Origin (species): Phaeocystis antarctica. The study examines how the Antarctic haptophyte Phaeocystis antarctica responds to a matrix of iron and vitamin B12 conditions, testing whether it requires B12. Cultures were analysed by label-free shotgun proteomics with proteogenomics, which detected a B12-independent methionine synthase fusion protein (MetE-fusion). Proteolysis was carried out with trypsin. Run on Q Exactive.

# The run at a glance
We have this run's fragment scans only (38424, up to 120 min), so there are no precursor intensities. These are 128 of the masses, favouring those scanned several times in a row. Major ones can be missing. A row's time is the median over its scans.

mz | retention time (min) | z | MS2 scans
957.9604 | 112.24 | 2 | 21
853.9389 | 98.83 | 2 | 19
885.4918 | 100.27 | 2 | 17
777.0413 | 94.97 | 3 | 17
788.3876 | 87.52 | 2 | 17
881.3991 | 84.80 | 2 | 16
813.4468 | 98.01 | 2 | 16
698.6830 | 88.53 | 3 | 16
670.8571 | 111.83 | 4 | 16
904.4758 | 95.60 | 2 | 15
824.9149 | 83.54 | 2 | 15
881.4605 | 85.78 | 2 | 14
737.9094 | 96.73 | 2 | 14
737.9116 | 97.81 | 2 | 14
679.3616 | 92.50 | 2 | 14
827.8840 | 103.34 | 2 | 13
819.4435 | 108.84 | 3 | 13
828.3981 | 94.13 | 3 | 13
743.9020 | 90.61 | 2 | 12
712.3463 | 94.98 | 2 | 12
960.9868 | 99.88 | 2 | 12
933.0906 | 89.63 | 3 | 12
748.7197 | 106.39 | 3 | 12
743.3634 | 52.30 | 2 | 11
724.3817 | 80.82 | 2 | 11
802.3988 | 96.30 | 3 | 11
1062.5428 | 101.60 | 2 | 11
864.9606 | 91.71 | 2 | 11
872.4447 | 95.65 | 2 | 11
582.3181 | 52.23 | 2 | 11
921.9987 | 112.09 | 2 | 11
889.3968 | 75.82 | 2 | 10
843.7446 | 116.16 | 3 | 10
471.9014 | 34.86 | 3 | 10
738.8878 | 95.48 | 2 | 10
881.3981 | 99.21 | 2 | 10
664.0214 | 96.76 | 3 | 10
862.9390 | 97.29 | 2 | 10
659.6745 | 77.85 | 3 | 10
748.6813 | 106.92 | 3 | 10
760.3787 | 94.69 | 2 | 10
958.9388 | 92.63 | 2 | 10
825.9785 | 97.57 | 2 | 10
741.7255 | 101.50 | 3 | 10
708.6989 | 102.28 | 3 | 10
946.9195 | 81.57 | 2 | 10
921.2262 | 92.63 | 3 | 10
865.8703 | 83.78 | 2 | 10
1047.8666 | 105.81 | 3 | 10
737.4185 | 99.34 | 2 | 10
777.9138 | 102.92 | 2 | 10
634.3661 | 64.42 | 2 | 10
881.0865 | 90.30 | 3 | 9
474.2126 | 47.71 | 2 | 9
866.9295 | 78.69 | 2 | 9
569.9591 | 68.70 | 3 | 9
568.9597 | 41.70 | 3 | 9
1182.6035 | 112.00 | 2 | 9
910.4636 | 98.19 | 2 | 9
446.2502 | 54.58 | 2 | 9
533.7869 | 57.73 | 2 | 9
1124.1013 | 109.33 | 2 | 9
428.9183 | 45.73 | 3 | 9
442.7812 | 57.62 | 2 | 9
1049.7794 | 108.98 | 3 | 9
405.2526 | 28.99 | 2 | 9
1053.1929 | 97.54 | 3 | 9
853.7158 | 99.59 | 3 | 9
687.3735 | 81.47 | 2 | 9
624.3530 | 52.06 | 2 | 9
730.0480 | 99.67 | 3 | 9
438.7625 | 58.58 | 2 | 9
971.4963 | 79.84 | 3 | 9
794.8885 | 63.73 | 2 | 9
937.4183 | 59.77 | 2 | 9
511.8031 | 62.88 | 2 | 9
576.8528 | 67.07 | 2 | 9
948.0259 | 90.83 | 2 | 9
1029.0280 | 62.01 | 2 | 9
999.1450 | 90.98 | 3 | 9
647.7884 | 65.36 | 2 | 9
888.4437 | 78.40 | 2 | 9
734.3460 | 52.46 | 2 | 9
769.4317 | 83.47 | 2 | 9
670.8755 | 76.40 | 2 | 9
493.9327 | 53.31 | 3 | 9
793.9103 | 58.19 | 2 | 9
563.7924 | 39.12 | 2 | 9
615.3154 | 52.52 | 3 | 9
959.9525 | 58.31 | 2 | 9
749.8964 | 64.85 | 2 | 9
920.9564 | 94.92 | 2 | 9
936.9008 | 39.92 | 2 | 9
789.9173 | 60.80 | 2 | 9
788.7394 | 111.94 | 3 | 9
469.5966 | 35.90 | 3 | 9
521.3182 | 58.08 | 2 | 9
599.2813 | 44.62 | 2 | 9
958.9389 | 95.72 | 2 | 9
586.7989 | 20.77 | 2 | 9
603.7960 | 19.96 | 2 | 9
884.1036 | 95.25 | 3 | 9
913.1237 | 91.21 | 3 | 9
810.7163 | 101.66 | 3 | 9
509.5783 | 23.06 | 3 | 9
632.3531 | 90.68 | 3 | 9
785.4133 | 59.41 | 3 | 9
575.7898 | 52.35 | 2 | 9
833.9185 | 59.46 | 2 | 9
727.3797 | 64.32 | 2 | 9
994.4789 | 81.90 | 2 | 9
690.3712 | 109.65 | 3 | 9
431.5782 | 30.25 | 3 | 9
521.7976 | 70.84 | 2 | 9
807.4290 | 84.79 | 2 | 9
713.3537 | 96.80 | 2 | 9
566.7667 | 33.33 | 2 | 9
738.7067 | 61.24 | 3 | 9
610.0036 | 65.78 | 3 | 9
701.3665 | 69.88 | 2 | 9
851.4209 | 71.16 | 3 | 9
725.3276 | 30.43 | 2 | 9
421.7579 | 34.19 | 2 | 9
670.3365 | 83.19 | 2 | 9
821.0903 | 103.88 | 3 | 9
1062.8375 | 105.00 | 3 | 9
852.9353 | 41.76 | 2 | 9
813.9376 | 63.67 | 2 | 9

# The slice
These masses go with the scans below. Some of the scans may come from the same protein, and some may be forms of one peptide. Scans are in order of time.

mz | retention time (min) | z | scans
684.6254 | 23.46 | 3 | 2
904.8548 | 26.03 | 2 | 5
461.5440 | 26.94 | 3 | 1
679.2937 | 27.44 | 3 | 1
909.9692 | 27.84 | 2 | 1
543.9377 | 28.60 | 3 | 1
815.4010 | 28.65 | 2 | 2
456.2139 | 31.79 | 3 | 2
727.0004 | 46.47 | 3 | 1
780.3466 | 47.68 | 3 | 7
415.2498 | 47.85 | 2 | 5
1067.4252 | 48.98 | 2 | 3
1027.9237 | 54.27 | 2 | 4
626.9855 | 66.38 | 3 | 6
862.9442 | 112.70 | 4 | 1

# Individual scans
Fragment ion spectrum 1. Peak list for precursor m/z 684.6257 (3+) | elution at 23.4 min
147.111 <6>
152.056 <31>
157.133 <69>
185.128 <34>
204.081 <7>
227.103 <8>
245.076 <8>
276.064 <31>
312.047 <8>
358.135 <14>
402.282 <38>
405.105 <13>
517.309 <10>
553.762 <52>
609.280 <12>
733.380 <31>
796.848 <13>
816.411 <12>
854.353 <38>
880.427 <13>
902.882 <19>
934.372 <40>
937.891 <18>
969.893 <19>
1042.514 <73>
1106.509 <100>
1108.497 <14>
Ions assigned: 1106.51 [y9] | 1042.51 [y9-CH4SO] | 157.13 [a2] | 553.76 [y9^2+] | 934.37 [y15^2+] | 402.28 [y3] | 854.35 [y14^2+] | 185.13 [b2] | 733.38 [y6] | 276.06 [internal-C[Carbamidomethyl]D] | 969.89 [y16^2+] | 937.89 [y16-CH4SO^2+] | 358.14 [internal-DNQ] | 880.43 [y7] | 796.85 [y13^2+] | 405.11 [internal-C[Carbamidomethyl]DE] | 609.28 [y10-NH3^2+] | 517.31 [y4] | 245.08 [internal-DE] | 227.10 [internal-PE] | 147.11 [y1]
Putative peptide: LAC[Carbamidomethyl]DEDNQPEM[Oxidation]SEDRVK (confidence 0.98)

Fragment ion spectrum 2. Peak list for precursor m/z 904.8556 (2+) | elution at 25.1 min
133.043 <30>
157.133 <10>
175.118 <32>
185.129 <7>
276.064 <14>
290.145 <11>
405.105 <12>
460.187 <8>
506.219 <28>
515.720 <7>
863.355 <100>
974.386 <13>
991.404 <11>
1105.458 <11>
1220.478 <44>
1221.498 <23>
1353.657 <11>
Ions assigned: 863.36 [y7] | 1220.48 [y10] | 175.12 [y1] | 133.04 [immonium C(cam)] | 506.22 [y4] | 276.06 [internal-C[Carbamidomethyl]D] | 974.39 [y8-NH3] | 405.11 [internal-C[Carbamidomethyl]DE] | 1105.46 [y9] | 991.40 [y8] | 290.15 [y2] | 157.13 [a2] | 460.19 [b4] | 185.13 [b2]
Putative peptide: LAC[Carbamidomethyl]DEDNQPEMSEDR (confidence 0.99)

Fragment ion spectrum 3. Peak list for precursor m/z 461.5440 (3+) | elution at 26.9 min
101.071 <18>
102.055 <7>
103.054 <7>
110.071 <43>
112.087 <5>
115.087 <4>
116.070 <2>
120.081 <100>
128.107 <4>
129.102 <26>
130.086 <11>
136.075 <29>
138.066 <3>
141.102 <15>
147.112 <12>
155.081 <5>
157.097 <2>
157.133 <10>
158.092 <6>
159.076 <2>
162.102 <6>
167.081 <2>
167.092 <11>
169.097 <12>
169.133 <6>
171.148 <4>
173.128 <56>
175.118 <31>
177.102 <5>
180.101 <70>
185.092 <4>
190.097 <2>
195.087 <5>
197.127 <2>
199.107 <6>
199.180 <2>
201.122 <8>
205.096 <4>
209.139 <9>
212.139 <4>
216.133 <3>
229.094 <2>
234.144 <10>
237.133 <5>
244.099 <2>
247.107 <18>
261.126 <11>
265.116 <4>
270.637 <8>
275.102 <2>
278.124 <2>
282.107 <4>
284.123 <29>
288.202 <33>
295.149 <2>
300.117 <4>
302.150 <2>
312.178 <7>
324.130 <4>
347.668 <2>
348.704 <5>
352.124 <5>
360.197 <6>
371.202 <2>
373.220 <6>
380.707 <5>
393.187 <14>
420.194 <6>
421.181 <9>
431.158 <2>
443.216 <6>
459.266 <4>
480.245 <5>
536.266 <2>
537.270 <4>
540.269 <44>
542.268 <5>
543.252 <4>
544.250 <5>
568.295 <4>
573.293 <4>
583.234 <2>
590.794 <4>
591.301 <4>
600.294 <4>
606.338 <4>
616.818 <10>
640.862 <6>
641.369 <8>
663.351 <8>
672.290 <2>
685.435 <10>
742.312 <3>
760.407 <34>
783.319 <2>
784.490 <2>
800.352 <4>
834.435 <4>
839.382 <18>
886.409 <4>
Ions assigned: 540.27 [y4] | 110.07 [immonium H] | 175.12 [y1] | 839.38 [y7] | 261.13 [b2] | 270.64 [y4^2+] | 312.18 [y2] | 420.19 [y7^2+] | 158.09 [y1-NH3] | 443.22 [y3] | 480.25 [b5-CH4SO] | 112.09 [immonium R-NH3] | 295.15 [y2-NH3] | 197.13 [b2-CH4SO]
Putative peptide: IM[Oxidation]PADPSDPMHR (confidence 0.99)

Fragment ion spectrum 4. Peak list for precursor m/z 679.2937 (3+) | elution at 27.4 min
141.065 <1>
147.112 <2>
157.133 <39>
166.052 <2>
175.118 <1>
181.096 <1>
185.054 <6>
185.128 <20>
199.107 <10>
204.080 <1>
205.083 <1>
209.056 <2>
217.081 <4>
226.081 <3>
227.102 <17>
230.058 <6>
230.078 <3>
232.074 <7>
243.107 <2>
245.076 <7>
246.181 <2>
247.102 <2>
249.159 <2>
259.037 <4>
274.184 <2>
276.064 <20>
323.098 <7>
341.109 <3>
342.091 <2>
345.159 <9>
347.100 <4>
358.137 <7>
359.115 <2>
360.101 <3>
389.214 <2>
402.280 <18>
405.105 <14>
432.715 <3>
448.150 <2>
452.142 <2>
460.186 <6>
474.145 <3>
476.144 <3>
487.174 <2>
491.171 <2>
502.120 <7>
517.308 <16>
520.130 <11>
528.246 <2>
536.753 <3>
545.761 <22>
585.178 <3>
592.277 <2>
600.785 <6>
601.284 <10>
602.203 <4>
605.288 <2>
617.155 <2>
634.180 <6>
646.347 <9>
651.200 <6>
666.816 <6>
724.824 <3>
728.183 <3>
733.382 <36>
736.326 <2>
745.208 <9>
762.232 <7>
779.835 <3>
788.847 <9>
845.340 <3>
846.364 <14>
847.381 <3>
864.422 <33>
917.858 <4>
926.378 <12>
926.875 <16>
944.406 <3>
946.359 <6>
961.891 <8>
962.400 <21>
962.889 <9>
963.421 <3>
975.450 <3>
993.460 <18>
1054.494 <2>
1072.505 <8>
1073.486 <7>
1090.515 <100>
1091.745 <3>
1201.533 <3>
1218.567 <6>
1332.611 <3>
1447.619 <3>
Against scan 1, this peptide measures about 16.00 Da lighter. Recurring here: that scan's b2, y1, y3, y4 and y6. Moved by the same mass, divided by the ion's charge: scan 1's y7 to 864.42, y9 to 1090.52, y9^2+ to 545.76, y13^2+ to 788.85, y14^2+ to 846.36.
Ions assigned: 1090.52 [y9] | 157.13 [a2] | 733.38 [y6] | 864.42 [y7] | 545.76 [y9^2+] | 185.13 [b2] | 276.06 [internal-C[Carbamidomethyl]D] | 402.28 [y3] | 993.46 [y8] | 227.10 [internal-PE] | 517.31 [y4] | 926.88 [y15^2+ isotope] | 846.36 [y14^2+] | 405.11 [internal-C[Carbamidomethyl]DE] | 926.38 [y15^2+] | 520.13 [internal-C[Carbamidomethyl]DED] | 199.11 [internal-PE-CO] | 601.28 [y10-NH3^2+] | 345.16 [b3] | 646.35 [y5] | 788.85 [y13^2+] | 961.89 [y16^2+] | 1072.51 [y9-H2O] | 232.07 [internal-AC[Carbamidomethyl]] | 1073.49 [y9-NH3] | 245.08 [internal-DE] | 358.14 [internal-DNQ] | 1218.57 [y10] | 666.82 [y11^2+] | 600.79 [y10-H2O^2+] | 946.36 [b8] | 460.19 [b4] | 917.86 [y15-NH3^2+] | 347.10 [internal-AC[Carbamidomethyl]D] | 217.08 [internal-SE] | 230.08 [internal-DN] | 432.72 [y7^2+] | 360.10 [internal-DED] | 476.14 [internal-AC[Carbamidomethyl]DE] | 1332.61 [y11] | 975.45 [y8-H2O] | 1201.53 [y10-NH3] | 474.15 [internal-DEDN] | 779.84 [y13-H2O^2+] | 536.75 [y9-H2O^2+] | 243.11 [internal-NQ] | 487.17 [internal-EDNQ] | 147.11 [y1] | 246.18 [y2] | 342.09 [internal-DED-H2O] | 204.08 [internal-AC[Carbamidomethyl]-CO]
Putative peptide: LAC[Carbamidomethyl]DEDNQPEMSEDRVK (confidence 0.99)

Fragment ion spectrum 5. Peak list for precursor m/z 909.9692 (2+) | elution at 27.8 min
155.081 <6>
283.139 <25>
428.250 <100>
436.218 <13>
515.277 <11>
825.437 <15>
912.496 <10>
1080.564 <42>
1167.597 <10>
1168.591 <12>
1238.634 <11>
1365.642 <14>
Ions assigned: 428.25 [y4] | 1080.56 [y12] | 283.14 [internal-PGQ] | 825.44 [y9] | 436.22 [b5-NH3] | 1168.59 [y13 isotope] | 515.28 [y5] | 1238.63 [y14] | 1167.60 [y13] | 155.08 [internal-GP]
Putative peptide: LGPGQQASPASPAAASPPSK (confidence 0.90)

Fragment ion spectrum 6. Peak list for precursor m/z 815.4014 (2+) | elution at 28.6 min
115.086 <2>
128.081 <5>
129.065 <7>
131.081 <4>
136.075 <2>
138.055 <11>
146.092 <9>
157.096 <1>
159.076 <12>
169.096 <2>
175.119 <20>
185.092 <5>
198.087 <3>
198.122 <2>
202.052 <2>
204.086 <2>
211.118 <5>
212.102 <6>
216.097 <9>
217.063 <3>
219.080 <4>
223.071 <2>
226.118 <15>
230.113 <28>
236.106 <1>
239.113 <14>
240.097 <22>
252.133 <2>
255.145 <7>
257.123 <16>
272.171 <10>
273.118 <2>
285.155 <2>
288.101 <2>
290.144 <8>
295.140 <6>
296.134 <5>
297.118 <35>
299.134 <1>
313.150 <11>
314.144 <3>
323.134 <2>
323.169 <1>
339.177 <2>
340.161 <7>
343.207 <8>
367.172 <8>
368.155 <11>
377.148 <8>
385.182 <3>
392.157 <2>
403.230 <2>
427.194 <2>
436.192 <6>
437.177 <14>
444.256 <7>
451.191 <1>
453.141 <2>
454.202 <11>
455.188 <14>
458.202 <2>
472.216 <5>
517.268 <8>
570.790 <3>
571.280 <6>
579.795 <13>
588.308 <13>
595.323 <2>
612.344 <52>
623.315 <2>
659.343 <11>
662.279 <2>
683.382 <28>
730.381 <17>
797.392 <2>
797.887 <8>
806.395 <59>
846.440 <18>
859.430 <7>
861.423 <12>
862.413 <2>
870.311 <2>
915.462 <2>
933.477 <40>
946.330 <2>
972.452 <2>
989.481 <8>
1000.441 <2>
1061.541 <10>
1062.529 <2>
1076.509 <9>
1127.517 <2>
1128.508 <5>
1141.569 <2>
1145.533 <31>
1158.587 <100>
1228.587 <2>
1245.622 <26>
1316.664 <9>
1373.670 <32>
Ions assigned: 1158.59 [y11] | 806.40 [precursor-H2O^2+] | 612.34 [y6] | 933.48 [y9] | 297.12 [b3-NH3] | 1373.67 [y14] | 683.38 [y7] | 1245.62 [y12] | 240.10 [b2-NH3] | 175.12 [y1] | 846.44 [y8] | 257.12 [b2] | 226.12 [internal-PQ] | 239.11 [b2-H2O] | 455.19 [b5-NH3] | 579.80 [y11^2+] | 159.08 [internal-AS] | 368.16 [b4-NH3] | 454.20 [b5-H2O] | 313.15 [internal-SPQ] | 272.17 [y2] | 1061.54 [y10] | 216.10 [internal-QS] | 1316.66 [y13] | 343.21 [y3] | 367.17 [b4-H2O] | 129.07 [internal-GA] | 255.15 [y2-NH3] | 444.26 [y4] | 571.28 [y11-NH3^2+] | 295.14 [internal-SPQ-H2O] | 185.09 [internal-SP] | 296.13 [b3-H2O] | 472.22 [b5] | 131.08 [internal-AS-CO] | 198.09 [internal-QS-H2O] | 570.79 [y11-H2O^2+] | 385.18 [b4] | 314.14 [b3] | 1141.57 [y11-NH3] | 169.10 [internal-AP] | 915.46 [y9-H2O] | 1000.44 [b10-H2O] | 1228.59 [y12-NH3] | 198.12 [internal-PQ-CO] | 595.32 [y6-NH3] | 623.32 [y12^2+] | 136.08 [immonium Y] | 157.10 [internal-SP-CO]
Putative peptide: QQGASPQSYAPATAPR (confidence 0.99)

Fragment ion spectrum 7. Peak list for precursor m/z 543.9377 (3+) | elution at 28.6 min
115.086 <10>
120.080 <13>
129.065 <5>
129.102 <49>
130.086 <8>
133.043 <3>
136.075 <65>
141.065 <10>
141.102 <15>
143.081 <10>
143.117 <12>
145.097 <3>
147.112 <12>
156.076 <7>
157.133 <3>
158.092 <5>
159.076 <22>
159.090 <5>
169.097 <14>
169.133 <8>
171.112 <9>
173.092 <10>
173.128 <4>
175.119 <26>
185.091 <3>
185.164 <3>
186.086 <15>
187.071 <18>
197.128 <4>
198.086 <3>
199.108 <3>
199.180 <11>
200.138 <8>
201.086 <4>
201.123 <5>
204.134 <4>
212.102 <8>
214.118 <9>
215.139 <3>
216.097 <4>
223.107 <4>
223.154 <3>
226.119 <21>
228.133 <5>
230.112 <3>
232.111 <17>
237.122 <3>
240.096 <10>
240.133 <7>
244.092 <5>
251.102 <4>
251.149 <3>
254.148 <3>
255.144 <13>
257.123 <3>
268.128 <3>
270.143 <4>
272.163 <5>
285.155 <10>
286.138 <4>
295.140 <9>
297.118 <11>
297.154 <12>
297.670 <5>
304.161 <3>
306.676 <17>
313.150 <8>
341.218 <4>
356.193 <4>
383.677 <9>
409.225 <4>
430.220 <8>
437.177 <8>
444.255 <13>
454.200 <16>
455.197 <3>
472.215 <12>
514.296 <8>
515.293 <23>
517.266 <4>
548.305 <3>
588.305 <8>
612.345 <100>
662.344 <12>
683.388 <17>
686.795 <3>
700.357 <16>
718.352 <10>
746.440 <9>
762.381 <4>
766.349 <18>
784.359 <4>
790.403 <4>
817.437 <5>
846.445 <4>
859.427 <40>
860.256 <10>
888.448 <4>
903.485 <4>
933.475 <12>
Same neutral mass as scan 6, at another charge and at about the same time. Recurring here: that scan's b2, b5, y1, y4, y6, y7, y8 and y9.
Ions assigned: 612.35 [y6] | 136.08 [immonium Y] | 175.12 [y1] | 515.29 [y5] | 766.35 [b8-H2O] | 683.39 [y7] | 306.68 [y6^2+] | 454.20 [b5-H2O] | 255.14 [y2-NH3] | 444.26 [y4] | 933.48 [y9] | 472.22 [b5] | 297.12 [b3-NH3] | 240.10 [b2-NH3] | 214.12 [y4-NH3^2+] | 295.14 [internal-SPQ-H2O] | 313.15 [internal-SPQ] | 240.13 [internal-APA] | 158.09 [y1-NH3] | 297.67 [y6-H2O^2+] | 270.14 [internal-PAT] | 784.36 [b8] | 216.10 [internal-GAS] | 846.45 [y8] | 198.09 [internal-GAS-H2O] | 257.12 [b2]
Putative peptide: QQGASPQSYAPATAPR (confidence 0.99)

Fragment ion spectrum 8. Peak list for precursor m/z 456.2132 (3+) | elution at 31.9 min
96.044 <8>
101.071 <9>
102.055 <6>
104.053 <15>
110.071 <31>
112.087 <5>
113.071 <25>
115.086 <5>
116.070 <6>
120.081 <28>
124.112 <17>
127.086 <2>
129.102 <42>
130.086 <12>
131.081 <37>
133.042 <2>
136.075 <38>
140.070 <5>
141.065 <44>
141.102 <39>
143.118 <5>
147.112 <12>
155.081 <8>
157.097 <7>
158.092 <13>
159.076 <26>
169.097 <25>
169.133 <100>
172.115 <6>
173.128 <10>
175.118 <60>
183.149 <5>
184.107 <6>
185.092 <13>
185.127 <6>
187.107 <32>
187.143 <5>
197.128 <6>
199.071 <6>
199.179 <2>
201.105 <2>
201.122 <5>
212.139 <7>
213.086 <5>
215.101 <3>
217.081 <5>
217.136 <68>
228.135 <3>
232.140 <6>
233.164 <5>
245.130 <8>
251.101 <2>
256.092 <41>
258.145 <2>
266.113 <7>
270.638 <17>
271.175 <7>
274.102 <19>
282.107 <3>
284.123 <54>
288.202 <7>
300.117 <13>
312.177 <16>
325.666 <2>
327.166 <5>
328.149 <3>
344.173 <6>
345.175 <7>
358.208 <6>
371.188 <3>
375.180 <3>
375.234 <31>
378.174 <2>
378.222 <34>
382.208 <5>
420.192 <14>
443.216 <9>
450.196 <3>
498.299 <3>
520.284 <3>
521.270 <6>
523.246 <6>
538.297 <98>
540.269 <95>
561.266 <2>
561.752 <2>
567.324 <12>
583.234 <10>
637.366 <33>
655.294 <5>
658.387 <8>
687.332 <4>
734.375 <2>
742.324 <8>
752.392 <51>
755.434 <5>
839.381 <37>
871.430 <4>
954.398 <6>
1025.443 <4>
Against scan 3, this peptide measures about 15.99 Da lighter. Shared peaks include scan 3's y1, y2, y3, y4, y4^2+, y7 and y7^2+. Shifted by that mass: scan 3's b2 to 245.13.
Ions assigned: 540.27 [y4] | 217.14 [a2] | 175.12 [y1] | 284.12 [internal-PAD] | 839.38 [y7] | 110.07 [immonium H] | 270.64 [y4^2+] | 312.18 [y2] | 104.05 [immonium M] | 420.19 [y7^2+] | 300.12 [internal-DPS] | 158.09 [y1-NH3] | 583.23 [internal-PADPSD] | 443.22 [y3] | 245.13 [b2] | 742.32 [y6] | 954.40 [y8] | 523.25 [y4-NH3] | 112.09 [immonium R-NH3] | 655.29 [y5] | 1025.44 [y9] | 282.11 [internal-DPS-H2O] | 328.15 [y5^2+] | 561.75 [y10^2+]
Putative peptide: IMPADPSDPMHR (confidence 0.99)

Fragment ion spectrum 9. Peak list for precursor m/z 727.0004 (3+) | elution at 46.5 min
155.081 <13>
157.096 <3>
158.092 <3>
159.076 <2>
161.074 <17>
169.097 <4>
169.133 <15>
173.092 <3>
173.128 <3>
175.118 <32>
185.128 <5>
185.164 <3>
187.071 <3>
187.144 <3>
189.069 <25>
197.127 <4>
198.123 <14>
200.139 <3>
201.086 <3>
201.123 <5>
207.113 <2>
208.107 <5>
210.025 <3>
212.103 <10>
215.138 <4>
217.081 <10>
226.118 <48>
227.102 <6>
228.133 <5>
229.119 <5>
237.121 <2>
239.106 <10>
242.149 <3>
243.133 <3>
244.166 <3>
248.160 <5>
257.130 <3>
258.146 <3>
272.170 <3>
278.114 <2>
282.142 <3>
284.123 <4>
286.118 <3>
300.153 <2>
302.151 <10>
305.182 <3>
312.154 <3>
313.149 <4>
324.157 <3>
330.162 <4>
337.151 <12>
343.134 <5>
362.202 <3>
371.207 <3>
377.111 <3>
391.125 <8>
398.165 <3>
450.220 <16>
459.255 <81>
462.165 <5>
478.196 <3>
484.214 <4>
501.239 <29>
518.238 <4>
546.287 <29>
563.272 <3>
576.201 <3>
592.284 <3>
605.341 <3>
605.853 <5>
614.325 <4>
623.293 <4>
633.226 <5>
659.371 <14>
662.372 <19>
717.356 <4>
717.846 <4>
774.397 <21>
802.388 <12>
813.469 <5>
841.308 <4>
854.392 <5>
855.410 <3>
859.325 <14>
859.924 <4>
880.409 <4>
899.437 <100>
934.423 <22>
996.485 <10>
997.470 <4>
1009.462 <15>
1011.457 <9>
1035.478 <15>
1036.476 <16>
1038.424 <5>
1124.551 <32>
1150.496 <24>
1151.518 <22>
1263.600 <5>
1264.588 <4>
Ions assigned: 899.44 [y8] | 175.12 [y1] | 1124.55 [y10] | 501.24 [y4] | 450.22 [y8^2+] | 859.33 [b8] | 802.39 [y7] | 302.15 [internal-GMI] | 391.13 [b3] | 633.23 [b6] | 1038.42 [b10-NH3] | 462.17 [b4] | 841.31 [b8-H2O] | 484.21 [y4-NH3] | 614.33 [y5] | 284.12 [internal-GPE] | 576.20 [b5] | 398.17 [b4-CH4SO] | 324.16 [internal-PEP] | 158.09 [y1-NH3]
Putative peptide: M[Oxidation]DQANGPEPVPQPGMIPNDR (confidence 0.99)

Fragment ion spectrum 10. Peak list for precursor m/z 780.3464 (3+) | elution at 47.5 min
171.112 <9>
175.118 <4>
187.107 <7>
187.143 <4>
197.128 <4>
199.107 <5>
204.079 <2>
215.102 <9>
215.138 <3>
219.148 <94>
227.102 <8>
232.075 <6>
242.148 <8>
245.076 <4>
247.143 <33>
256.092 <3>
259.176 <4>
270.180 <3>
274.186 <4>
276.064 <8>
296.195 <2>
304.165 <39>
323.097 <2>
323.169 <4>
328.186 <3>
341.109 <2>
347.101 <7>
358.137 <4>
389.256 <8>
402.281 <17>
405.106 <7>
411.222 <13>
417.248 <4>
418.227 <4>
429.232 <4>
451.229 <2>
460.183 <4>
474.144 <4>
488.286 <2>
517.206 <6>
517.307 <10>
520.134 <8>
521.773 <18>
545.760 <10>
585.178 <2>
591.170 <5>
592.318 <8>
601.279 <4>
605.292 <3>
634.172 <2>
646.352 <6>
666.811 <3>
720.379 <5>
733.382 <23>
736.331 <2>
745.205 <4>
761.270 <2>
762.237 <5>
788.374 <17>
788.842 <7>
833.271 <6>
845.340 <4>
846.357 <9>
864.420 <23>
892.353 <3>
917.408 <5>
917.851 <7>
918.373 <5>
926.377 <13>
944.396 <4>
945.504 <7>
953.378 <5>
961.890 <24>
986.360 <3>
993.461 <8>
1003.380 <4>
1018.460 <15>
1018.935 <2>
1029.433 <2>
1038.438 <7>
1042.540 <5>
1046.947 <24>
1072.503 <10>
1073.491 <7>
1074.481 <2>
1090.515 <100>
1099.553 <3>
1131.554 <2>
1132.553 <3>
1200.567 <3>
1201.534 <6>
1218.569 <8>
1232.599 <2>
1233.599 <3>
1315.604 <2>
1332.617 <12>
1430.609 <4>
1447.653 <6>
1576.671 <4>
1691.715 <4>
Compared with scan 4, the neutral mass is about 303.16 Da heavier. The peaks in common include that scan's y9^2+, y10, y11, y11^2+, y13^2+, y14^2+, y15^2+ and y16^2+. Shifted by that mass: scan 4's b2 to 488.29 (b5 here).
Ions assigned: 1090.52 [y9] | 219.15 [a2] | 304.17 [b3] | 247.14 [b2] | 1046.95 [y18^2+] | 961.89 [y16^2+] | 733.38 [y6] | 864.42 [y7] | 402.28 [y3] | 926.38 [y15^2+] | 1332.62 [y11] | 545.76 [y9^2+] | 1072.50 [y9-H2O] | 517.31 [y4] | 846.36 [y14^2+] | 171.11 [internal-GL] | 520.13 [internal-C[Carbamidomethyl]DED] | 993.46 [y8] | 389.26 [a4] | 227.10 [internal-PE] | 1218.57 [y10] | 276.06 [internal-C[Carbamidomethyl]D] | 242.15 [internal-GLA] | 1073.49 [y9-NH3] | 917.85 [y15-NH3^2+] | 405.11 [internal-C[Carbamidomethyl]DE] | 347.10 [internal-AC[Carbamidomethyl]D] | 788.84 [y13^2+] | 232.08 [internal-AC[Carbamidomethyl]] | 1447.65 [y12] | 646.35 [y5] | 1201.53 [y10-NH3] | 953.38 [y16-NH3^2+] | 199.11 [internal-PE-CO] | 245.08 [internal-DE] | 1576.67 [y13] | 1691.72 [y14] | 358.14 [internal-DNQ] | 474.14 [internal-DEDN] | 417.25 [b4] | 1430.61 [y12-NH3] | 460.18 [internal-LAC[Carbamidomethyl]D] | 601.28 [y10-NH3^2+] | 270.18 [internal-VGL] | 666.81 [y11^2+] | 1200.57 [y10-H2O] | 204.08 [internal-AC[Carbamidomethyl]-CO] | 1315.60 [y11-NH3] | 488.29 [b5]
Putative peptide: FVGLAC[Carbamidomethyl]DEDNQPEMSEDRVK (confidence 0.99)

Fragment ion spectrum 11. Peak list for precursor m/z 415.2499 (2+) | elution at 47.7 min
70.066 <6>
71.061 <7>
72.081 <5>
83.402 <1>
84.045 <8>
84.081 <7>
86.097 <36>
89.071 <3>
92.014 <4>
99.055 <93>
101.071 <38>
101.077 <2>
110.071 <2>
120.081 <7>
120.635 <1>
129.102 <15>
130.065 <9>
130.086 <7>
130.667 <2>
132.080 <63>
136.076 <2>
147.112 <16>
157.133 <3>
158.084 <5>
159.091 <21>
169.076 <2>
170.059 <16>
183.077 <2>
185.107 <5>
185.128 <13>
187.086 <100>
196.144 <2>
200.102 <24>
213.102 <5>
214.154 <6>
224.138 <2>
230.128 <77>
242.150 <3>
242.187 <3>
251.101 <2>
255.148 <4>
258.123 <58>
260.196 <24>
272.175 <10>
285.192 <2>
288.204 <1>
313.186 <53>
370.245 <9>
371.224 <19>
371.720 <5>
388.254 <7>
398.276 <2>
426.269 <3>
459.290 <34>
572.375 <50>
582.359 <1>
Ions assigned: 230.13 [a2] | 258.12 [b2] | 313.19 [internal-IAQ] | 572.38 [y5] | 101.07 [immonium Q] | 86.10 [immonium L/I] | 459.29 [y4] | 260.20 [y2] | 159.09 [immonium W] | 371.22 [y3-NH3] | 147.11 [y1] | 129.10 [y1-H2O] | 370.25 [y3-H2O] | 84.05 [immonium Q-NH3] | 130.09 [y1-NH3] | 84.08 [immonium K-NH3] | 388.25 [y3] | 426.27 [internal-IAQI] | 242.19 [y2-H2O]
Putative peptide: AWIAQIK (confidence 0.99)

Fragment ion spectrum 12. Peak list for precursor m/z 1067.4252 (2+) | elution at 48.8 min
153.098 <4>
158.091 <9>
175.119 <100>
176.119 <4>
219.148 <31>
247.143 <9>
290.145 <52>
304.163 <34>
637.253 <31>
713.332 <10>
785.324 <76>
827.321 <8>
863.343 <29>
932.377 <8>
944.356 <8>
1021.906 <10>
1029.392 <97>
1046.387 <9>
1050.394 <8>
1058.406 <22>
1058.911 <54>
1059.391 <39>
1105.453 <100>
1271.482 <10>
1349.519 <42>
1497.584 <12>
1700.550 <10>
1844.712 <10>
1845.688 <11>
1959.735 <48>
Ions assigned: 1105.45 [y9] | 175.12 [y1] | 1029.39 [b9] | 785.32 [b7] | 1058.91 [precursor-NH3^2+] | 290.15 [y2] | 1959.74 [b17] | 1349.52 [y11] | 304.16 [b3] | 637.25 [y5] | 219.15 [a2] | 863.34 [y7] | 1058.41 [precursor-H2O^2+] | 1497.58 [b13] | 1271.48 [b11] | 1700.55 [y14-NH3] | 1844.71 [b16] | 247.14 [b2] | 158.09 [y1-NH3] | 944.36 [y16^2+]
Putative peptide: FVGLAC[Carbamidomethyl]DEDNQPEMSEDR and a sodium ion in place of a proton (+21.982 Da), position not fixed by the fragments (confidence 0.40) / none of these (confidence 0.60)

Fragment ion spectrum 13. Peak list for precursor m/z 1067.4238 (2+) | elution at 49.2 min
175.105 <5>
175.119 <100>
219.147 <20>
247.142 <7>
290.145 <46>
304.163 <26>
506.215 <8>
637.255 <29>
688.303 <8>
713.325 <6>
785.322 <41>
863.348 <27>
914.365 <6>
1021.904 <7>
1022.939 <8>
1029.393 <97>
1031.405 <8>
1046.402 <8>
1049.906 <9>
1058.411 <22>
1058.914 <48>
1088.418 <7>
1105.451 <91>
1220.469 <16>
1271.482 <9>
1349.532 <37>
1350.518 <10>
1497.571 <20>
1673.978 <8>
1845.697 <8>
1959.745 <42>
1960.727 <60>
Relative to scan 2, the neutral mass is about 325.14 Da heavier. The peaks in common include scan 2's y1, y2, y4, y7, y9 and y10. Shifted by that mass: that scan's b4 to 785.32 (b7 here).
Ions assigned: 175.12 [y1] | 1029.39 [b9] | 1105.45 [y9] | 1058.91 [precursor-NH3^2+] | 290.15 [y2] | 1959.75 [b17] | 785.32 [b7] | 1349.53 [y11] | 637.26 [y5] | 863.35 [y7] | 304.16 [b3] | 1058.41 [precursor-H2O^2+] | 219.15 [a2] | 1497.57 [b13] | 1220.47 [y10] | 1350.52 [b12-H2O] | 1271.48 [b11] | 506.22 [y4] | 1088.42 [y9-NH3] | 247.14 [b2] | 914.37 [b8]
Putative peptide: FVGLAC[Carbamidomethyl]DEDNQPEMSEDR, carrying a sodium ion in place of a proton (+21.982 Da) at an undetermined site (confidence 0.90)

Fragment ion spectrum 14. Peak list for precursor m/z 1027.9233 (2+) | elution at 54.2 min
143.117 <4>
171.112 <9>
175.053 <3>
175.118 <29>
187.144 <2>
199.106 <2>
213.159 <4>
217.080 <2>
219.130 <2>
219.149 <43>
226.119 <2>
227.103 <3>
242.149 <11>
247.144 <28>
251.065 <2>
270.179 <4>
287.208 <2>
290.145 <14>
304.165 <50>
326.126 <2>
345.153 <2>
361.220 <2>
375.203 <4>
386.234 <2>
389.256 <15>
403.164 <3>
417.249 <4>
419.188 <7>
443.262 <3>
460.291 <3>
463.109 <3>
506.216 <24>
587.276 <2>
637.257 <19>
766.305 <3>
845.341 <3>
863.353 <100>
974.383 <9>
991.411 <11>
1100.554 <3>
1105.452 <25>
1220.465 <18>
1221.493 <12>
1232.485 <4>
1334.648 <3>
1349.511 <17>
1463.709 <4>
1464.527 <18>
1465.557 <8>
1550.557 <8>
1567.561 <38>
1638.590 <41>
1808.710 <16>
Against scan 13, the neutral mass is about 79.00 Da lighter. The peaks in common include scan 13's y1, y2, y4, y5, y7, y9, y10 and y11.
Ions assigned: 863.35 [y7] | 304.17 [b3] | 219.15 [a2] | 1638.59 [y14] | 1567.56 [y13] | 175.12 [y1] | 247.14 [b2] | 1105.45 [y9] | 506.22 [y4] | 637.26 [y5] | 1220.47 [y10] | 1464.53 [y12] | 1349.51 [y11] | 1808.71 [y16] | 389.26 [a4] | 290.15 [y2] | 991.41 [y8] | 242.15 [internal-GLA] | 171.11 [internal-GL] | 974.38 [y8-NH3] | 419.19 [y3] | 143.12 [internal-GL-CO] | 270.18 [internal-VGL] | 417.25 [b4] | 845.34 [y7-H2O] | 766.31 [y6] | 463.11 [internal-CDED] | 227.10 [internal-PE] | 403.16 [internal-LACD] | 175.05 [internal-AC] | 226.12 [internal-QP] | 217.08 [internal-SE] | 199.11 [internal-PE-CO]
Putative peptide: FVGLACDEDNQPEMSEDR (confidence 0.99)

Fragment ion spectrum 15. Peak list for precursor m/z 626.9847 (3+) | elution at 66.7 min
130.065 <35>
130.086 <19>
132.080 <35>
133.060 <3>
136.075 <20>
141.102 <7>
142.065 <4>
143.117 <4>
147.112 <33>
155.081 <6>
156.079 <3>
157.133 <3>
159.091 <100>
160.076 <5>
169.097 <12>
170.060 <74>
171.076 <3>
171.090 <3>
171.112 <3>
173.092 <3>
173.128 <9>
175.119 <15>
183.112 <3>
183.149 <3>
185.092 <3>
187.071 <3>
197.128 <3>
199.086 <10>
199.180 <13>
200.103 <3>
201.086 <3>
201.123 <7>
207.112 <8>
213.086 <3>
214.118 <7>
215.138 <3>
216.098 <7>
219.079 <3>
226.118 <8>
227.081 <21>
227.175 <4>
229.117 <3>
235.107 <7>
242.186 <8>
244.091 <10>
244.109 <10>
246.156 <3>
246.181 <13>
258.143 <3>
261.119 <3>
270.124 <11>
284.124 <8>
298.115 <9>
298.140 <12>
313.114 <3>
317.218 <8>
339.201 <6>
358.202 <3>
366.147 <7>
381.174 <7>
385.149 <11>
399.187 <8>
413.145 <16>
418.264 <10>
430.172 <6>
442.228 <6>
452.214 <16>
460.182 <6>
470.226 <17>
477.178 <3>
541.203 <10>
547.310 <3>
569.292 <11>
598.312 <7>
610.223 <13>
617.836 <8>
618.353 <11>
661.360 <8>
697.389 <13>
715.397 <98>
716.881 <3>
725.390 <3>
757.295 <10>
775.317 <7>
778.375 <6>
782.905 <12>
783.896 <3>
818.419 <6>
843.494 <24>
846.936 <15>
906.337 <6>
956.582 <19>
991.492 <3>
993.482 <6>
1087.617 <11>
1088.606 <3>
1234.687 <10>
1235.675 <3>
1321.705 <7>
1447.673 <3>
Ions assigned: 159.09 [immonium W] | 715.40 [y7] | 147.11 [y1] | 843.49 [y8] | 956.58 [y9] | 130.09 [y1-NH3] | 470.23 [internal-PAETA] | 846.94 [y16^2+] | 697.39 [y7-H2O] | 246.18 [y2] | 298.14 [internal-PAE] | 169.10 [internal-PA] | 782.91 [y14^2+] | 618.35 [y6] | 1087.62 [y10] | 569.29 [internal-PAETAV] | 418.26 [y4] | 244.11 [b2] | 244.09 [internal-DQ] | 1234.69 [y11] | 541.20 [b5-NH3] | 661.36 [y12^2+] | 242.19 [internal-LK] | 399.19 [internal-PAET] | 207.11 [internal-SF-CO] | 317.22 [y3] | 235.11 [internal-SF] | 141.10 [internal-PA-CO] | 366.15 [internal-SFM] | 201.12 [y4-NH3^2+] | 1321.71 [y12] | 216.10 [internal-QS] | 430.17 [b4] | 155.08 [internal-TA-H2O] | 906.34 [b8-NH3] | 818.42 [y15^2+] | 143.12 [internal-AV-CO] | 187.07 [internal-AD] | 171.11 [internal-AV] | 173.09 [internal-TA] | 716.88 [y13-NH3^2+] | 547.31 [y5] | 358.20 [y7^2+] | 201.09 [internal-AE] | 725.39 [y13^2+]
Putative peptide: WGADQSFMLKPAETAVK (confidence 0.99)

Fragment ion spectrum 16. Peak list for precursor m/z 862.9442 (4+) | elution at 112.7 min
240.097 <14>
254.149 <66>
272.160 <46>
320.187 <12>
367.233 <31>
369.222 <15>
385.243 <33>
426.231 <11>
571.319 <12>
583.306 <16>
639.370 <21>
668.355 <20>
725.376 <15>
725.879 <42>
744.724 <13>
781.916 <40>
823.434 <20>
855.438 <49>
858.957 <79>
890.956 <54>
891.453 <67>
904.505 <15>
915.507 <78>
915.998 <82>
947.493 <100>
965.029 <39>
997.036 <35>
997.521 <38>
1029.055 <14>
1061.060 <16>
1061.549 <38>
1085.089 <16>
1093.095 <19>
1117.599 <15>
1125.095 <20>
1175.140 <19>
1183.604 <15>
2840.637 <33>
Ions assigned: 947.49 [y17^2+] | 858.96 [y16-CH4SO^2+] | 891.45 [y16^2+ isotope] | 254.15 [b3-H2O] | 890.96 [y16^2+] | 855.44 [y15^2+] | 272.16 [b3] | 781.92 [y14^2+] | 965.03 [y18-CH4SO^2+] | 997.04 [y18^2+] | 385.24 [b4] | 367.23 [b4-H2O] | 639.37 [y5] | 1125.10 [y20^2+] | 668.36 [y12^2+] | 823.43 [y15-CH4SO^2+] | 1093.10 [y20-CH4SO^2+] | 583.31 [y10^2+] | 1061.06 [y19^2+] | 725.38 [y13^2+] | 369.22 [y3] | 1029.06 [y19-CH4SO^2+] | 571.32 [b5] | 320.19 [y5^2+] | 426.23 [y7^2+]
Putative peptide: AVTIWGTDEQVQQVLAM[Oxidation]INGIVSQPDNRPPR (confidence 0.99)

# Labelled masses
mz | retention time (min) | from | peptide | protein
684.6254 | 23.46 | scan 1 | LAC[Carbamidomethyl]DEDNQPEM[Oxidation]SEDRVK | Flavodoxin-like domain-containing protein (A0A6T7TZC0)
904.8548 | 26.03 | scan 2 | LAC[Carbamidomethyl]DEDNQPEMSEDR | Flavodoxin-like domain-containing protein (A0A6T7TZC0)
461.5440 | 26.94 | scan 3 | IM[Oxidation]PADPSDPMHR | K Homology domain-containing protein (A0A7S0EE98)
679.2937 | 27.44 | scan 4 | LAC[Carbamidomethyl]DEDNQPEMSEDRVK | Flavodoxin-like domain-containing protein (A0A6T7TZC0)
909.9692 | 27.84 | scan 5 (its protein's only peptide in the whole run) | LGPGQQASPASPAAASPPSK | Serine/threonine-protein phosphatase (A0A7S0DZG5) (rests on one peptide)
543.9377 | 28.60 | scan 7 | QQGASPQSYAPATAPR | Uncharacterized protein (A0A7S0H9H3)
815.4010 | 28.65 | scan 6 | QQGASPQSYAPATAPR | Uncharacterized protein (A0A7S0H9H3)
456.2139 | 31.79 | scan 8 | IMPADPSDPMHR | K Homology domain-containing protein (A0A7S0EE98)
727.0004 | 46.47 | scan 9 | M[Oxidation]DQANGPEPVPQPGMIPNDR | K Homology domain-containing protein (A0A7S0EE98)
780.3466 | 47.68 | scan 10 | FVGLAC[Carbamidomethyl]DEDNQPEMSEDRVK | Flavodoxin-like domain-containing protein (A0A6T7TZC0)
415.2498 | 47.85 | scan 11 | AWIAQIK | Flavodoxin-like domain-containing protein (A0A6T7TZC0)
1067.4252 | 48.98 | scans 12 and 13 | FVGLAC[Carbamidomethyl]DEDNQPEMSEDR plus a sodium ion in place of a proton (+21.982 Da), site not determined | Flavodoxin-like domain-containing protein (A0A6T7TZC0)
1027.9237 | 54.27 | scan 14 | FVGLACDEDNQPEMSEDR | Flavodoxin-like domain-containing protein (A0A6T7TZC0)
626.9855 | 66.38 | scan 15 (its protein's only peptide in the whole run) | WGADQSFMLKPAETAVK | Biotin carboxylation domain-containing protein (A0A7S0E5T0) (rests on one peptide)
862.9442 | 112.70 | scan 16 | AVTIWGTDEQVQQVLAM[Oxidation]INGIVSQPDNRPPR | K Homology domain-containing protein (A0A7S0EE98)

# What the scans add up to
- Scans 1, 2, 4, 10, 11, 13 and 14: 5 peptides of Flavodoxin-like domain-containing protein (PANT1444_LOCUS19329, A0A6T7TZC0). These scans cover residues 172-198 of its 204 residues. Scan 12 may belong here too.
- Scans 3, 8, 9 and 16: 3 peptides of K Homology domain-containing protein (PANT1444_LOCUS6999, A0A7S0EE98). These scans cover residues 142-153, 226-245 and 355-385 of its 546 residues.